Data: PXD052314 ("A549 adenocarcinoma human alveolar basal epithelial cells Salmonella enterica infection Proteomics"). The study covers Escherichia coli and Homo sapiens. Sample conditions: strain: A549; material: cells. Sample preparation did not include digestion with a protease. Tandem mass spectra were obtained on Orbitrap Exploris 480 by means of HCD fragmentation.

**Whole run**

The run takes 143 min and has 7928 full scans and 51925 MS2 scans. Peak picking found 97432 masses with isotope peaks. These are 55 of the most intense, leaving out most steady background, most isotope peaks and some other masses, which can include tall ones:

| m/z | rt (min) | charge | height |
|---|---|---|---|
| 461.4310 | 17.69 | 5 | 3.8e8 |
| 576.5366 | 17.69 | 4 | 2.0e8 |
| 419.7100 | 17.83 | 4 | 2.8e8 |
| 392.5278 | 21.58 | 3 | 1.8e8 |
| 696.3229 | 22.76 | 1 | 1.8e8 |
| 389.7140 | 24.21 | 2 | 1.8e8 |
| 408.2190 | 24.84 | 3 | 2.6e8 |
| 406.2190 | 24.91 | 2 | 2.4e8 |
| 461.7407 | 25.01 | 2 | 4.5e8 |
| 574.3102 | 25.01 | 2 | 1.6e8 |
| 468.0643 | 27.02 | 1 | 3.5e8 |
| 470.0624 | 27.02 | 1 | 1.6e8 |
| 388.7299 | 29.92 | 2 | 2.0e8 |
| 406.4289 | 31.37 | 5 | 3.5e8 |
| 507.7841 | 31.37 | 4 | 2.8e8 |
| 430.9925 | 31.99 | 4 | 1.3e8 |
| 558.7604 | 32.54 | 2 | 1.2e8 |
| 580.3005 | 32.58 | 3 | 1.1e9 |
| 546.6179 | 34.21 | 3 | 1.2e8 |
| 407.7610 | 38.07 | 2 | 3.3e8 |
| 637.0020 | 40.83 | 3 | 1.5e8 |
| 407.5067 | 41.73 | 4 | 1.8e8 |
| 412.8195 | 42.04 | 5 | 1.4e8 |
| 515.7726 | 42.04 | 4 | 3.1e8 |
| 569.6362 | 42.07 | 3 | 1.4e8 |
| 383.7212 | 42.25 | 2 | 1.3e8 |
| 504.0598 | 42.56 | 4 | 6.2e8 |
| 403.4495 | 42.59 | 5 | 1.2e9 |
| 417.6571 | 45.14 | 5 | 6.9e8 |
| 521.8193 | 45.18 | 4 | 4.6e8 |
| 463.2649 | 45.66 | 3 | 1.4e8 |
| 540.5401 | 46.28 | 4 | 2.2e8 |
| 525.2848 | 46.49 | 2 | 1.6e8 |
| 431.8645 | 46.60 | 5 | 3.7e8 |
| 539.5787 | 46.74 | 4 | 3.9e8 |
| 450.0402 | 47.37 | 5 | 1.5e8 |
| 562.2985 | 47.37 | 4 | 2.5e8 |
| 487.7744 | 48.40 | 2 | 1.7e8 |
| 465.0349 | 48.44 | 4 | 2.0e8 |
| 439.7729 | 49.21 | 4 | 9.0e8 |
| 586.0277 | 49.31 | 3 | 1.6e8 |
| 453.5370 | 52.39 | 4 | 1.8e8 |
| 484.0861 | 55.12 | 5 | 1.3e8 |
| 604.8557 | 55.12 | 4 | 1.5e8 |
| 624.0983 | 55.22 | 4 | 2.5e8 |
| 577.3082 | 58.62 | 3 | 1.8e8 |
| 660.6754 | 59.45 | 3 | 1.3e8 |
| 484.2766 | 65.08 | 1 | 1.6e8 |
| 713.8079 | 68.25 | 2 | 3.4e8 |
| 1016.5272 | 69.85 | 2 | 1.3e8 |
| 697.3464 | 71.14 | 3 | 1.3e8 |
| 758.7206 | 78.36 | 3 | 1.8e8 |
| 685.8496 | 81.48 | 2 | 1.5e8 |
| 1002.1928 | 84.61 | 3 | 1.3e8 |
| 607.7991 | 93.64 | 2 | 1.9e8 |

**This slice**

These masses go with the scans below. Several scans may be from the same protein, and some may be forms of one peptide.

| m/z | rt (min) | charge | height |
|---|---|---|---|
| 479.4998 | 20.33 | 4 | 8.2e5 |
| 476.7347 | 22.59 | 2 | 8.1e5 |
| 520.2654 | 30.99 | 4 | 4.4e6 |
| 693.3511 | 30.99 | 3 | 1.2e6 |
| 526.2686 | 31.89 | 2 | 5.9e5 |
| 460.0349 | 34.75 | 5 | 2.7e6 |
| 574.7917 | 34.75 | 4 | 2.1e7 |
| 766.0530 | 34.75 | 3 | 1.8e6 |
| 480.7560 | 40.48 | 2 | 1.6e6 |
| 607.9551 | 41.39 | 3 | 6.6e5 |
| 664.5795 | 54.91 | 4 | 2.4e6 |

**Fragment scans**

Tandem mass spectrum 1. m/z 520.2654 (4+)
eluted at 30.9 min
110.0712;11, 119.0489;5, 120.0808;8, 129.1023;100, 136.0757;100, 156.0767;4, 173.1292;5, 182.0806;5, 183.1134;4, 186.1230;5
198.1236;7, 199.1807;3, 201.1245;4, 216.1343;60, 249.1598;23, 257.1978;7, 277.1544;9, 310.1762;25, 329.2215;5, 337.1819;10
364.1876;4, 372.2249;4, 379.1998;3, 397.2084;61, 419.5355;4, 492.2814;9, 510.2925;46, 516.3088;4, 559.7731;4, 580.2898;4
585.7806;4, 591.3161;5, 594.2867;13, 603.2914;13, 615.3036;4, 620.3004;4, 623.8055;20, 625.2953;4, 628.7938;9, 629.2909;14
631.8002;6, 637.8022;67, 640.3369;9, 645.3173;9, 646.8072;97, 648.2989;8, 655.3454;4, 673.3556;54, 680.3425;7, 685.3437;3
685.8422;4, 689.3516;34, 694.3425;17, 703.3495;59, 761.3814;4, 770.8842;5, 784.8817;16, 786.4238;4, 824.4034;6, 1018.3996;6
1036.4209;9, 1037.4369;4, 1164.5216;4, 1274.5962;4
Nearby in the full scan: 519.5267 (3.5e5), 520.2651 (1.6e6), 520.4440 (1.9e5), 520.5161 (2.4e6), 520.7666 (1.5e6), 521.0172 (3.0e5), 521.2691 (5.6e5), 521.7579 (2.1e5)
Peak annotations:
- 136.0757: imm(Y)
- 129.1023: b(2)++
- 646.8072: b(12)++
- 637.8022: b(12)-H2O++
- 397.2084: y(3)
- 216.1343: internal-SK
- 703.3495: b(13)++
- 673.3556: y(5)
- 510.2925: y(4)
- 310.1762: y(2)
- 249.1598: internal-IY-CO
- 694.3425: b(13)-H2O++
- 784.8817: b(14)++
- 594.2867: b(11)-H2O++
- 603.2914: b(11)++
- 337.1819: y(5)++
- 277.1544: internal-IY
- 645.3173: b(6)
- 492.2814: y(4)-H2O
- 257.1978: b(2)
- 198.1236: internal-SK-H2O
- 173.1292: internal-SI-CO
- 182.0806: y(1)
- 559.7731: b(10)++
- 201.1245: internal-SI
- 364.1876: internal-SIY
- 655.3454: y(5)-H2O
- 183.1134: internal-SI-H2O
- 1274.5962: b(12)-H2O
- 372.2249: b(3)
- 379.1998: y(3)-H2O
Top hit: KKDTGDTRESSSIYISKY, 0.99
Source protein: UDP-glucose 6-dehydrogenase (UGDH, O60701)

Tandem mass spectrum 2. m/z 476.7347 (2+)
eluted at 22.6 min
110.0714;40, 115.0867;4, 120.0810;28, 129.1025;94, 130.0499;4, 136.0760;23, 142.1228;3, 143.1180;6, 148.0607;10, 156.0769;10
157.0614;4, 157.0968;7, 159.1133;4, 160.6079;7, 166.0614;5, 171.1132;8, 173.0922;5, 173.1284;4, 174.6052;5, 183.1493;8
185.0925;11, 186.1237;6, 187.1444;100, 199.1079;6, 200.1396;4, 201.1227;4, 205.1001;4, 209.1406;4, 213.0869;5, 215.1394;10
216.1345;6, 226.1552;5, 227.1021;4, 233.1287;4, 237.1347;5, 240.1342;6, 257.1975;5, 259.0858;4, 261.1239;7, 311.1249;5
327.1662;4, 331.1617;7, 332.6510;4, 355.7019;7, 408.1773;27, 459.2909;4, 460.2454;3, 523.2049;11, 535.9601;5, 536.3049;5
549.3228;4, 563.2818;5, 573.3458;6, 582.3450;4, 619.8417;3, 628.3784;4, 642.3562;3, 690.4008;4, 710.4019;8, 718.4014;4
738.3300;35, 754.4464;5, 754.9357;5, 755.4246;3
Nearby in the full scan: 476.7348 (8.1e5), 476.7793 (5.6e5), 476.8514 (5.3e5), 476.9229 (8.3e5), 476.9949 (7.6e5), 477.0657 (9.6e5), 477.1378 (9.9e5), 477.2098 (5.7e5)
Peak annotations:
- 187.1444: a(2)
- 738.3300: y(6)
- 408.1773: y(3)
- 136.0760: imm(Y)
- 523.2049: y(4)
- 148.0607: y(1)
- 215.1394: b(2)
- 331.1617: internal-SKD
- 311.1249: y(2)
- 130.0499: y(1)-H2O
Top hit: TISKDPYE, 0.99
Source protein: UDP-glucose 6-dehydrogenase (UGDH, O60701)

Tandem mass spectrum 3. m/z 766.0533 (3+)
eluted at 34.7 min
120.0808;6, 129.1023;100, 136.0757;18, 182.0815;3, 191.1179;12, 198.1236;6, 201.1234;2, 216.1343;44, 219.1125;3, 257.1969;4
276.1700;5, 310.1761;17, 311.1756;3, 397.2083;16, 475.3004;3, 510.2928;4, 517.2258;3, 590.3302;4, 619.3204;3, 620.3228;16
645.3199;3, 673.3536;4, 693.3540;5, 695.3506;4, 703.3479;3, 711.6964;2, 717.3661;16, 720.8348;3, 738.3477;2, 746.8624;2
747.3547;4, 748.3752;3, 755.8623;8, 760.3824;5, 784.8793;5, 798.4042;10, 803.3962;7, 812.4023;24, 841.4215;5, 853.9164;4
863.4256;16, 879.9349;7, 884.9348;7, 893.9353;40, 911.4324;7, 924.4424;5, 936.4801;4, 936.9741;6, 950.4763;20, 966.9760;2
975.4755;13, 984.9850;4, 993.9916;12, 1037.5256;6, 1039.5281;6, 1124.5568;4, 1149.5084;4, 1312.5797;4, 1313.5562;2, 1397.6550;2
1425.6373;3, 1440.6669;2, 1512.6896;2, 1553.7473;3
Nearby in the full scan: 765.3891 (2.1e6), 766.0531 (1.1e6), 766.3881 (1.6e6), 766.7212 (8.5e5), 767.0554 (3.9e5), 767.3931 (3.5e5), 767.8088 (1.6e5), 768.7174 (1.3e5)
Relative to scan 1, the neutral mass is about 218.11 Da heavier. Shared peaks include scan 1's y(1), y(2), y(3), y(4) and y(5). Moved by the same mass, divided by the ion's charge: that scan's b(2) to 475.3004 (b(4) here), b(3) to 590.3302 (b(5) here), b(6) to 863.4256 (b(8) here), b(12)++ to 755.8623 (b(14)++ here), b(13)++ to 812.4023 (b(15)++ here).
Peak annotations:
- 216.1343: internal-SK
- 893.9353: b(16)++
- 812.4023: b(15)++
- 950.4763: b(17)++
- 136.0757: imm(Y)
- 310.1761: y(2)
- 863.4256: b(8)
- 397.2083: y(3)
- 717.3661: y(12)++
- 975.4755: y(17)++
- 993.9916: b(18)++
- 191.1179: a(2)
- 755.8623: b(14)++
- 884.9348: b(16)-H2O++
- 911.4324: y(16)++
- 803.3962: y(14)++
- 198.1236: internal-SK-H2O
- 120.0808: imm(F)
- 1039.5281: y(18)++
- 693.3540: y(18)+++
- 760.3824: precursor-NH3+++
- 276.1700: internal-FK
- 590.3302: b(5)
- 510.2928: y(4)
- 257.1969: internal-KK
- 984.9850: b(18)-H2O++
- 853.9164: y(15)++
- 673.3536: y(5)
- 219.1125: b(2)
- 475.3004: b(4)
- 182.0815: y(1)
- 746.8624: b(14)-H2O++
- 201.1234: internal-SI
Top hit: AFKKDTGDTRESSSIYISKY, 0.99
Source protein: UDP-glucose 6-dehydrogenase (UGDH, O60701)

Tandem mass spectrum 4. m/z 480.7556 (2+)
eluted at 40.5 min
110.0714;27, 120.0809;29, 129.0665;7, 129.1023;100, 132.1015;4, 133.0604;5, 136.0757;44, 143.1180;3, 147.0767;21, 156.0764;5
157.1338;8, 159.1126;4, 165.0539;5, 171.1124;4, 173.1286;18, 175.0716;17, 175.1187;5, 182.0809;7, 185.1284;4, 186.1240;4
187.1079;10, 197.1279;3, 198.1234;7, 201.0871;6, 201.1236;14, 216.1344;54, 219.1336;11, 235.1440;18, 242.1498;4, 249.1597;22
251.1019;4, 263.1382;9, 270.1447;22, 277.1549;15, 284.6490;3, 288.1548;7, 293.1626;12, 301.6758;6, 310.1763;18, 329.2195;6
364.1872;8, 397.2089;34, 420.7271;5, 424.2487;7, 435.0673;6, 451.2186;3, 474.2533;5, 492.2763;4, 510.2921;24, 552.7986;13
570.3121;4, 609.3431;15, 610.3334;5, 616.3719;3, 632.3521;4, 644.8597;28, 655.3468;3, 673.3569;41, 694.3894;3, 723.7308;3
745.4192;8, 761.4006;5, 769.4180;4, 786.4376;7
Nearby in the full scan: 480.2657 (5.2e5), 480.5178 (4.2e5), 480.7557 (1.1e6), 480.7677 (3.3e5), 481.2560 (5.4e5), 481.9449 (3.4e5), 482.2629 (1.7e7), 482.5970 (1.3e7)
Against scan 1, the neutral mass is about 1117.54 Da lighter. The peaks in common include that scan's y(1), y(2), y(3), y(4) and y(5).
Peak annotations:
- 136.0757: imm(Y)
- 673.3569: y(5)
- 397.2089: y(3)
- 510.2921: y(4)
- 270.1447: b(3)-H2O
- 147.0767: a(2)
- 310.1763: y(2)
- 175.0716: b(2)
- 364.1872: internal-SIY
- 786.4376: y(6)
- 288.1548: b(3)
- 182.0809: y(1)
- 329.2195: internal-ISK
- 492.2763: y(4)-H2O
- 769.4180: y(6)-NH3
- 451.2186: b(4)
- 655.3468: y(5)-H2O
Top hit: SSIYISKY, 0.99
Source protein: UDP-glucose 6-dehydrogenase (UGDH, O60701)

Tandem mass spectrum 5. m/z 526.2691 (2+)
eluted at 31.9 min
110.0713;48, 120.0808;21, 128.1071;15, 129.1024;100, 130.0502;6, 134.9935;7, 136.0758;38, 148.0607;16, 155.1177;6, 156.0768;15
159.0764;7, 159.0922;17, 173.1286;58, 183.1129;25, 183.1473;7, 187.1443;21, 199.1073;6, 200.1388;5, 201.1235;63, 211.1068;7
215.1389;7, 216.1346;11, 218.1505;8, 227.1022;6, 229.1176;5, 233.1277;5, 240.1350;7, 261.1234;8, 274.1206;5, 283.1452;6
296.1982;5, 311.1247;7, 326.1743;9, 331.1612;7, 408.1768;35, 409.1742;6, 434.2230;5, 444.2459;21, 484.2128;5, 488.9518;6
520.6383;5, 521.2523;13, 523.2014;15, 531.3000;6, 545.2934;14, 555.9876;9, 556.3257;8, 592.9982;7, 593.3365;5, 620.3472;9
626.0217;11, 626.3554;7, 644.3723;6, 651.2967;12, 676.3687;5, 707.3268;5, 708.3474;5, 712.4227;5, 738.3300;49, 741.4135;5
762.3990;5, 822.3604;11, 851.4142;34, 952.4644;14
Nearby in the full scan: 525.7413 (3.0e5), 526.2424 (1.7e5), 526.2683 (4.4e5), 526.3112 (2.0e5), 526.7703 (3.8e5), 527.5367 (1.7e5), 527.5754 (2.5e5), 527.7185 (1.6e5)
Against scan 2, this peptide measures about 99.07 Da heavier. The peaks in common include scan 2's y(1), y(2), y(3), y(4) and y(6).
Peak annotations:
- 201.1235: b(2)
- 173.1286: a(2)
- 738.3300: y(6)
- 136.0758: imm(Y)
- 408.1768: y(3)
- 851.4142: y(7)
- 183.1129: b(2)-H2O
- 187.1443: internal-TI-CO
- 444.2459: internal-ISKD
- 148.0607: y(1)
- 523.2014: y(4)
- 952.4644: y(8)
- 651.2967: y(5)
- 216.1346: internal-SK
- 261.1234: internal-PY
- 311.1247: y(2)
- 215.1389: internal-TI
- 331.1612: internal-SKD
- 626.3554: b(6)-H2O
- 130.0502: y(1)-H2O
- 233.1277: internal-PY-CO
- 296.1982: b(3)-H2O
- 741.4135: b(7)
Top hit: VTISKDPYE, 0.99
Source protein: UDP-glucose 6-dehydrogenase (UGDH, O60701)

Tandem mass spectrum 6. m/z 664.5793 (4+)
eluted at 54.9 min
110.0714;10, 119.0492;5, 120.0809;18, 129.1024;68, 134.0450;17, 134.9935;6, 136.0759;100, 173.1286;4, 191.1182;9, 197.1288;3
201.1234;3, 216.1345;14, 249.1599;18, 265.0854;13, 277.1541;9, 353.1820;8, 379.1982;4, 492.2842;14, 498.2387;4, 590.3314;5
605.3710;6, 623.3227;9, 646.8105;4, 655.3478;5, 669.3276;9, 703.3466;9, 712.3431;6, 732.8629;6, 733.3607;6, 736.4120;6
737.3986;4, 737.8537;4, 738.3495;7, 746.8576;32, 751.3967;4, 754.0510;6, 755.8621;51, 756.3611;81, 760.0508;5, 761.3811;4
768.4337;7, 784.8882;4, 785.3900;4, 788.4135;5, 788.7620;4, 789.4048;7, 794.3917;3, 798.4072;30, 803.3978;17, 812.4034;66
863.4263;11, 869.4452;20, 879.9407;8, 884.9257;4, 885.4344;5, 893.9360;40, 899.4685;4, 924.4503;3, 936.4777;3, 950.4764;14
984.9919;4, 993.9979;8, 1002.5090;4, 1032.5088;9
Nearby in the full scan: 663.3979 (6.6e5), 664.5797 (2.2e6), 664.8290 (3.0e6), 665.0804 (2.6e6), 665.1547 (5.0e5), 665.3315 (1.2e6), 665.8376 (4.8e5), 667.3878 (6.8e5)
Against scan 3, the neutral mass is about 359.15 Da heavier. The peaks in common include that scan's b(5), b(8), b(14)++, b(15)++, b(16)++, b(17)++ and b(18)++. Moved by the same mass: that scan's y(2) to 669.3276 (y(5) here), y(3) to 756.3611 (y(6) here), y(4) to 869.4452 (y(7) here), y(5) to 1032.5088 (y(8) here).
Peak annotations:
- 136.0759: imm(Y)
- 756.3611: y(6)
- 812.4034: b(15)++
- 755.8621: b(14)++
- 893.9360: b(16)++
- 746.8576: b(14)-H2O++
- 869.4452: y(7)
- 120.0809: imm(F)
- 249.1599: internal-IY-CO
- 803.3978: b(15)-H2O++
- 134.0450: y(1)
- 216.1345: internal-SK
- 492.2842: internal-YISK
- 950.4764: b(17)++
- 265.0854: y(2)
- 863.4263: b(8)
- 191.1182: a(2)
- 669.3276: y(5)
- 1032.5088: y(8)
- 277.1541: internal-IY
- 703.3466: b(13)-H2O++
- 993.9979: b(18)++
- 738.3495: y(6)-H2O
- 712.3431: b(13)++
- 760.0508: b(20)+++
- 885.4344: b(16)-H2O++ isotope
- 590.3314: b(5)
- 173.1286: internal-SI-CO
- 379.1982: internal-SKY
- 884.9257: b(16)-H2O++
- 984.9919: b(18)-H2O++
- 201.1234: internal-SI
Top hit: AFKKDTGDTRESSSIYISKYLMD, 0.99
Source protein: UDP-glucose 6-dehydrogenase (UGDH, O60701)

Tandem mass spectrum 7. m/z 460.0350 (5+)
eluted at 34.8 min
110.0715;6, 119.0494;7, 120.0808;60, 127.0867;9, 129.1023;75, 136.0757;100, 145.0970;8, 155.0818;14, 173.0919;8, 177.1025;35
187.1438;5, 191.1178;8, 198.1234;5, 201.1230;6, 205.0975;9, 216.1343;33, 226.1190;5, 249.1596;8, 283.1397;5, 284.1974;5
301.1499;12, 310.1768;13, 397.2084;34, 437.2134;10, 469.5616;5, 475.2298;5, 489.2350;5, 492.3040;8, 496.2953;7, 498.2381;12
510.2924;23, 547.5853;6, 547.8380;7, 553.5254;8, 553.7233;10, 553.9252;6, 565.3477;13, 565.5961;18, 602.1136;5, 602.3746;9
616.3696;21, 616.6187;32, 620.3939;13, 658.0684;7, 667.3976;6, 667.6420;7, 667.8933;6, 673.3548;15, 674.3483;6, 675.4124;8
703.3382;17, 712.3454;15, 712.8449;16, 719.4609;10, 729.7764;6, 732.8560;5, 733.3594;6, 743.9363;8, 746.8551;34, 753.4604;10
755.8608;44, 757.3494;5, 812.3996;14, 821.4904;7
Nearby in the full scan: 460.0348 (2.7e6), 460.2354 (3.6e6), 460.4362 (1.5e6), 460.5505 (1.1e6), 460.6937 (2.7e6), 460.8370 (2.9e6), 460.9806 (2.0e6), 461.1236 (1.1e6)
Same neutral mass as scan 3, in a different charge state and at about the same time. The peaks in common include that scan's b(14)++, b(15)++, y(2), y(3), y(4) and y(5).
Peak annotations:
- 136.0757: imm(Y)
- 120.0808: imm(F)
- 755.8608: b(14)++
- 746.8551: b(14)-H2O++
- 397.2084: y(3)
- 216.1343: internal-SK
- 510.2924: y(4)
- 703.3382: b(13)-H2O++
- 712.8449: b(13)++ isotope
- 712.3454: b(13)++
- 673.3548: y(5)
- 812.3996: b(15)++
- 310.1768: y(2)
- 191.1178: a(2)
- 674.3483: b(6)-NH3
- 201.1230: internal-SI
- 198.1234: internal-SK-H2O
- 475.2298: b(13)+++
Top hit: AFKKDTGDTRESSSIYISKY, 0.90
Source protein: UDP-glucose 6-dehydrogenase (UGDH, O60701)

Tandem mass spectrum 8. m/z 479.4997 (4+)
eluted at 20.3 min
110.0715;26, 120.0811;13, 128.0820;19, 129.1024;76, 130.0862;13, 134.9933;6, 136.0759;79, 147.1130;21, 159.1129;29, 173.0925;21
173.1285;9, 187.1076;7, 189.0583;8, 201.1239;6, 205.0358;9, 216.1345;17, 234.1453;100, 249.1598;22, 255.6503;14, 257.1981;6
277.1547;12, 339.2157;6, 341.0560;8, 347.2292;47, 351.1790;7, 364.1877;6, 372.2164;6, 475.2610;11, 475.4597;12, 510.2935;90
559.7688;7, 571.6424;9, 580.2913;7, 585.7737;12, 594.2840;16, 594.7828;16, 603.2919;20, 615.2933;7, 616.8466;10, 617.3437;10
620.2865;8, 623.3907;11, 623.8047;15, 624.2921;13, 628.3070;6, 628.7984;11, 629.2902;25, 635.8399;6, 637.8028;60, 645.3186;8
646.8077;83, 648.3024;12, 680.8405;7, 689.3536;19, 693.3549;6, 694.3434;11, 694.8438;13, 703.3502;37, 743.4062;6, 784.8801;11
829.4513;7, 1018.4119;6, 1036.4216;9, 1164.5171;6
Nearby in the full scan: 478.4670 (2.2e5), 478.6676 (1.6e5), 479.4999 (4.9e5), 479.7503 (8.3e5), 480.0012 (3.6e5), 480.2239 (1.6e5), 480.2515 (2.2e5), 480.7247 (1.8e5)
Relative to scan 1, the neutral mass is about 163.06 Da lighter. The peaks in common include scan 1's b(2), b(2)++, b(6), b(11)++, b(12)++, b(13)++ and b(14)++. Shifted by that mass, divided by the ion's charge: that scan's y(2) to 147.1130 (y(1) here), y(3) to 234.1453 (y(2) here), y(4) to 347.2292 (y(3) here), y(5) to 510.2935 (y(4) here), y(5)++ to 255.6503 (y(4)++ here).
Peak annotations:
- 234.1453: y(2)
- 510.2935: y(4)
- 646.8077: b(12)++
- 136.0759: imm(Y)
- 129.1024: b(2)++
- 637.8028: b(12)-H2O++
- 347.2292: y(3)
- 703.3502: b(13)++
- 249.1598: internal-IY-CO
- 147.1130: y(1)
- 603.2919: b(11)++
- 216.1345: y(2)-H2O
- 594.7828: b(11)-NH3++
- 594.2840: b(11)-H2O++
- 255.6503: y(4)++
- 694.8438: b(13)-NH3++
- 130.0862: y(1)-NH3
- 277.1547: internal-IY
- 694.3434: b(13)-H2O++
- 784.8801: b(14)++
- 173.1285: internal-SI-CO
- 645.3186: b(6)
- 201.1239: internal-SI
- 635.8399: y(11)++
- 693.3549: y(12)++
- 257.1981: b(2)
- 364.1877: internal-SIY
Top hit: KKDTGDTRESSSIYISK, 0.99
Source protein: UDP-glucose 6-dehydrogenase (UGDH, O60701)

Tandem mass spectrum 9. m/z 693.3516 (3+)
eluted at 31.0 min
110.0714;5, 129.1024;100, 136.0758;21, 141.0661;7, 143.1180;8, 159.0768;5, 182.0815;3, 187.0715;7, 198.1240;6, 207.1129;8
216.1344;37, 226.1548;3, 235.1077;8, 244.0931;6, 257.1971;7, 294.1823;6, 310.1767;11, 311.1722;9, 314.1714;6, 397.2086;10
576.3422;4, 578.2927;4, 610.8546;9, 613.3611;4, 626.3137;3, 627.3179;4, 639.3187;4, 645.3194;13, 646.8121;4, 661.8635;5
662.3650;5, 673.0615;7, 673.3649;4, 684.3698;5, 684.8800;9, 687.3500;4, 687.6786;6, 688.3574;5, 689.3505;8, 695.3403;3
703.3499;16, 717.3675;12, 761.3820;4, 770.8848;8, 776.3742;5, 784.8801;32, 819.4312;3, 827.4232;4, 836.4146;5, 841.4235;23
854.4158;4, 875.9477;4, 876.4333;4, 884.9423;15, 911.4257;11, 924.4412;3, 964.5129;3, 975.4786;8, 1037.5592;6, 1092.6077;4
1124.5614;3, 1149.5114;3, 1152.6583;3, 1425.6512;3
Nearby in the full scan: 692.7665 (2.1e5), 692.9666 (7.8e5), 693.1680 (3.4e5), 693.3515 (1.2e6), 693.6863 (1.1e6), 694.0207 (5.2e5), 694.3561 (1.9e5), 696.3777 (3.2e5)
Same neutral mass as scan 1, in a different charge state and at about the same time. The peaks in common include scan 1's b(2)++, b(6), b(12)++, b(13)++, b(14)++, y(1), y(2) and y(3).
Peak annotations:
- 129.1024: b(2)++
- 216.1344: internal-SK
- 784.8801: b(14)++
- 841.4235: b(15)++
- 136.0758: imm(Y)
- 703.3499: b(13)++
- 884.9423: b(16)++
- 645.3194: b(6)
- 717.3675: y(12)++
- 911.4257: y(16)++
- 310.1767: y(2)
- 397.2086: y(3)
- 975.4786: y(17)++
- 257.1971: b(2)
- 141.0661: internal-TG-H2O
- 198.1240: internal-SK-H2O
- 687.6786: precursor-NH3+++
- 776.3742: b(14)-NH3++
- 159.0768: internal-TG
- 646.8121: b(12)++
- 876.4333: b(16)-NH3++
- 687.3500: precursor-H2O+++
- 182.0815: y(1)
Top hit: KKDTGDTRESSSIYISKY, 0.99
Source protein: UDP-glucose 6-dehydrogenase (UGDH, O60701)

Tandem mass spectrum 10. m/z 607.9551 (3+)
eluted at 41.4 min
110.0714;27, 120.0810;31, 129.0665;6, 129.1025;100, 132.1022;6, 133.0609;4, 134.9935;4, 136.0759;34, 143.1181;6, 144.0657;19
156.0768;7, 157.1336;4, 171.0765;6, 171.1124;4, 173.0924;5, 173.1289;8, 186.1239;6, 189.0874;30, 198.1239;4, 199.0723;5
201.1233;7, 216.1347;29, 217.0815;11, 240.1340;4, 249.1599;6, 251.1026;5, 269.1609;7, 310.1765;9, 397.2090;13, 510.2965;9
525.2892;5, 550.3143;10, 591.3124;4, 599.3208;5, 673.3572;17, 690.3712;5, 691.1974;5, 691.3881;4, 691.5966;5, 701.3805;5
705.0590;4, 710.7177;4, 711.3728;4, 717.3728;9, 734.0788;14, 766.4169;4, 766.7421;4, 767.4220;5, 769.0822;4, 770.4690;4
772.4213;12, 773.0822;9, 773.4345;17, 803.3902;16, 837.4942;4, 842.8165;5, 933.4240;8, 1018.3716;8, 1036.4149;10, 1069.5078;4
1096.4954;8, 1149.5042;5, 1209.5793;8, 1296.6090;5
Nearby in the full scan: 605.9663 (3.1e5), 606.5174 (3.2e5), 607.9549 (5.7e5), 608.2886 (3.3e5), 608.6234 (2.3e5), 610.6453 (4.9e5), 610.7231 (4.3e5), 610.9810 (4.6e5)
Relative to scan 1, the neutral mass is about 256.19 Da lighter. Recurring here: that scan's y(2), y(3), y(4) and y(5).
Peak annotations:
- 136.0759: imm(Y)
- 189.0874: a(2)
- 673.3572: y(5)
- 803.3902: y(14)++
- 397.2090: y(3)
- 217.0815: b(2)
- 1036.4149: b(10)
- 310.1765: y(2)
- 717.3728: y(12)++
- 510.2965: y(4)
- 1149.5042: b(11)
- 199.0723: b(2)-H2O
Top hit: DTGDTRESSSIYISKY, 0.90
Source protein: UDP-glucose 6-dehydrogenase (UGDH, O60701)

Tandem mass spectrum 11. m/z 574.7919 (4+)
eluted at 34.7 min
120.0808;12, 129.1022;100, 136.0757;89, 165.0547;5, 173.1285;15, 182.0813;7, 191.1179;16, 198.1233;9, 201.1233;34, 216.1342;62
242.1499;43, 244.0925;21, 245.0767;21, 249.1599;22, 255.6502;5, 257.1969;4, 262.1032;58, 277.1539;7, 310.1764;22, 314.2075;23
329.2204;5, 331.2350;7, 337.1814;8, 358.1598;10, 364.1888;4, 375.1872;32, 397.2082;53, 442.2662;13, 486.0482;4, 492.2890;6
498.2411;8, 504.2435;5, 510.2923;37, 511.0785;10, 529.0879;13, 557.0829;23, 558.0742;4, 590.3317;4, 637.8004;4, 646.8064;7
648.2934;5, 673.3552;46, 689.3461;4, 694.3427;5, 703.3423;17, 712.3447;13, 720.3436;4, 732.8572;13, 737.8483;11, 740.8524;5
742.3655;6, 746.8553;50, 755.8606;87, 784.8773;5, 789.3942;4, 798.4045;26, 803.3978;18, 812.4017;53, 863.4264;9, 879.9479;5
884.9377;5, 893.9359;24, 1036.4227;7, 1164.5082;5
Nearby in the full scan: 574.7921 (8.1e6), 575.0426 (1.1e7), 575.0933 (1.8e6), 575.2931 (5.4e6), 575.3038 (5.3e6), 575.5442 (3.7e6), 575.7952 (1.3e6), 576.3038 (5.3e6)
Same neutral mass as scan 7, in a different charge state and at about the same time. Shared peaks include scan 7's b(13)++, b(14)++, b(15)++, y(2), y(3), y(4) and y(5).
Peak annotations:
- 136.0757: imm(Y)
- 755.8606: b(14)++
- 216.1342: internal-SK
- 262.1032: internal-SSS
- 812.4017: b(15)++
- 397.2082: y(3)
- 746.8553: b(14)-H2O++
- 673.3552: y(5)
- 510.2923: y(4)
- 201.1233: internal-SI
- 375.1872: internal-SSSI
- 893.9359: b(16)++
- 310.1764: y(2)
- 249.1599: internal-IY-CO
- 244.0925: internal-SSS-H2O
- 803.3978: y(14)++
- 703.3423: b(13)-H2O++
- 191.1179: a(2)
- 173.1285: internal-SI-CO
- 712.3447: b(13)++
- 120.0808: imm(F)
- 863.4264: b(8)
- 198.1233: internal-SK-H2O
- 337.1814: y(5)++
- 182.0813: y(1)
- 277.1539: internal-IY
- 884.9377: b(16)-H2O++
- 255.6502: y(4)++
- 504.2435: b(14)+++
- 329.2204: internal-ISK
- 364.1888: internal-SIY
- 590.3317: b(5)
- 257.1969: internal-KK
Top hit: AFKKDTGDTRESSSIYISKY, 0.99
Source protein: UDP-glucose 6-dehydrogenase (UGDH, O60701)

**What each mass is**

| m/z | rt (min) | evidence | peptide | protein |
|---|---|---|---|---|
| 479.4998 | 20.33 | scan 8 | KKDTGDTRESSSIYISK | UGDH |
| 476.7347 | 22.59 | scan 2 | TISKDPYE | UGDH |
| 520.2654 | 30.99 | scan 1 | KKDTGDTRESSSIYISKY | UGDH |
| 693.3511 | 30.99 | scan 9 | KKDTGDTRESSSIYISKY | UGDH |
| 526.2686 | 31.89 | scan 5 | VTISKDPYE | UGDH |
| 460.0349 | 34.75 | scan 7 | AFKKDTGDTRESSSIYISKY | UGDH |
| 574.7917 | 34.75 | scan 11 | AFKKDTGDTRESSSIYISKY | UGDH |
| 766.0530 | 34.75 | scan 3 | AFKKDTGDTRESSSIYISKY | UGDH |
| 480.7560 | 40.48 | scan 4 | SSIYISKY | UGDH |
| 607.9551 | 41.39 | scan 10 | DTGDTRESSSIYISKY | UGDH |
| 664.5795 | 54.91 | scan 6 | AFKKDTGDTRESSSIYISKYLMD | UGDH |

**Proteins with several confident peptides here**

- Scans 1, 2, 3, 4, 5, 6, 7, 8, 9, 10 and 11: 8 peptides of UDP-glucose 6-dehydrogenase (UGDH, O60701). These scans cover residues 337-359 and 395-403 of its 494 residues.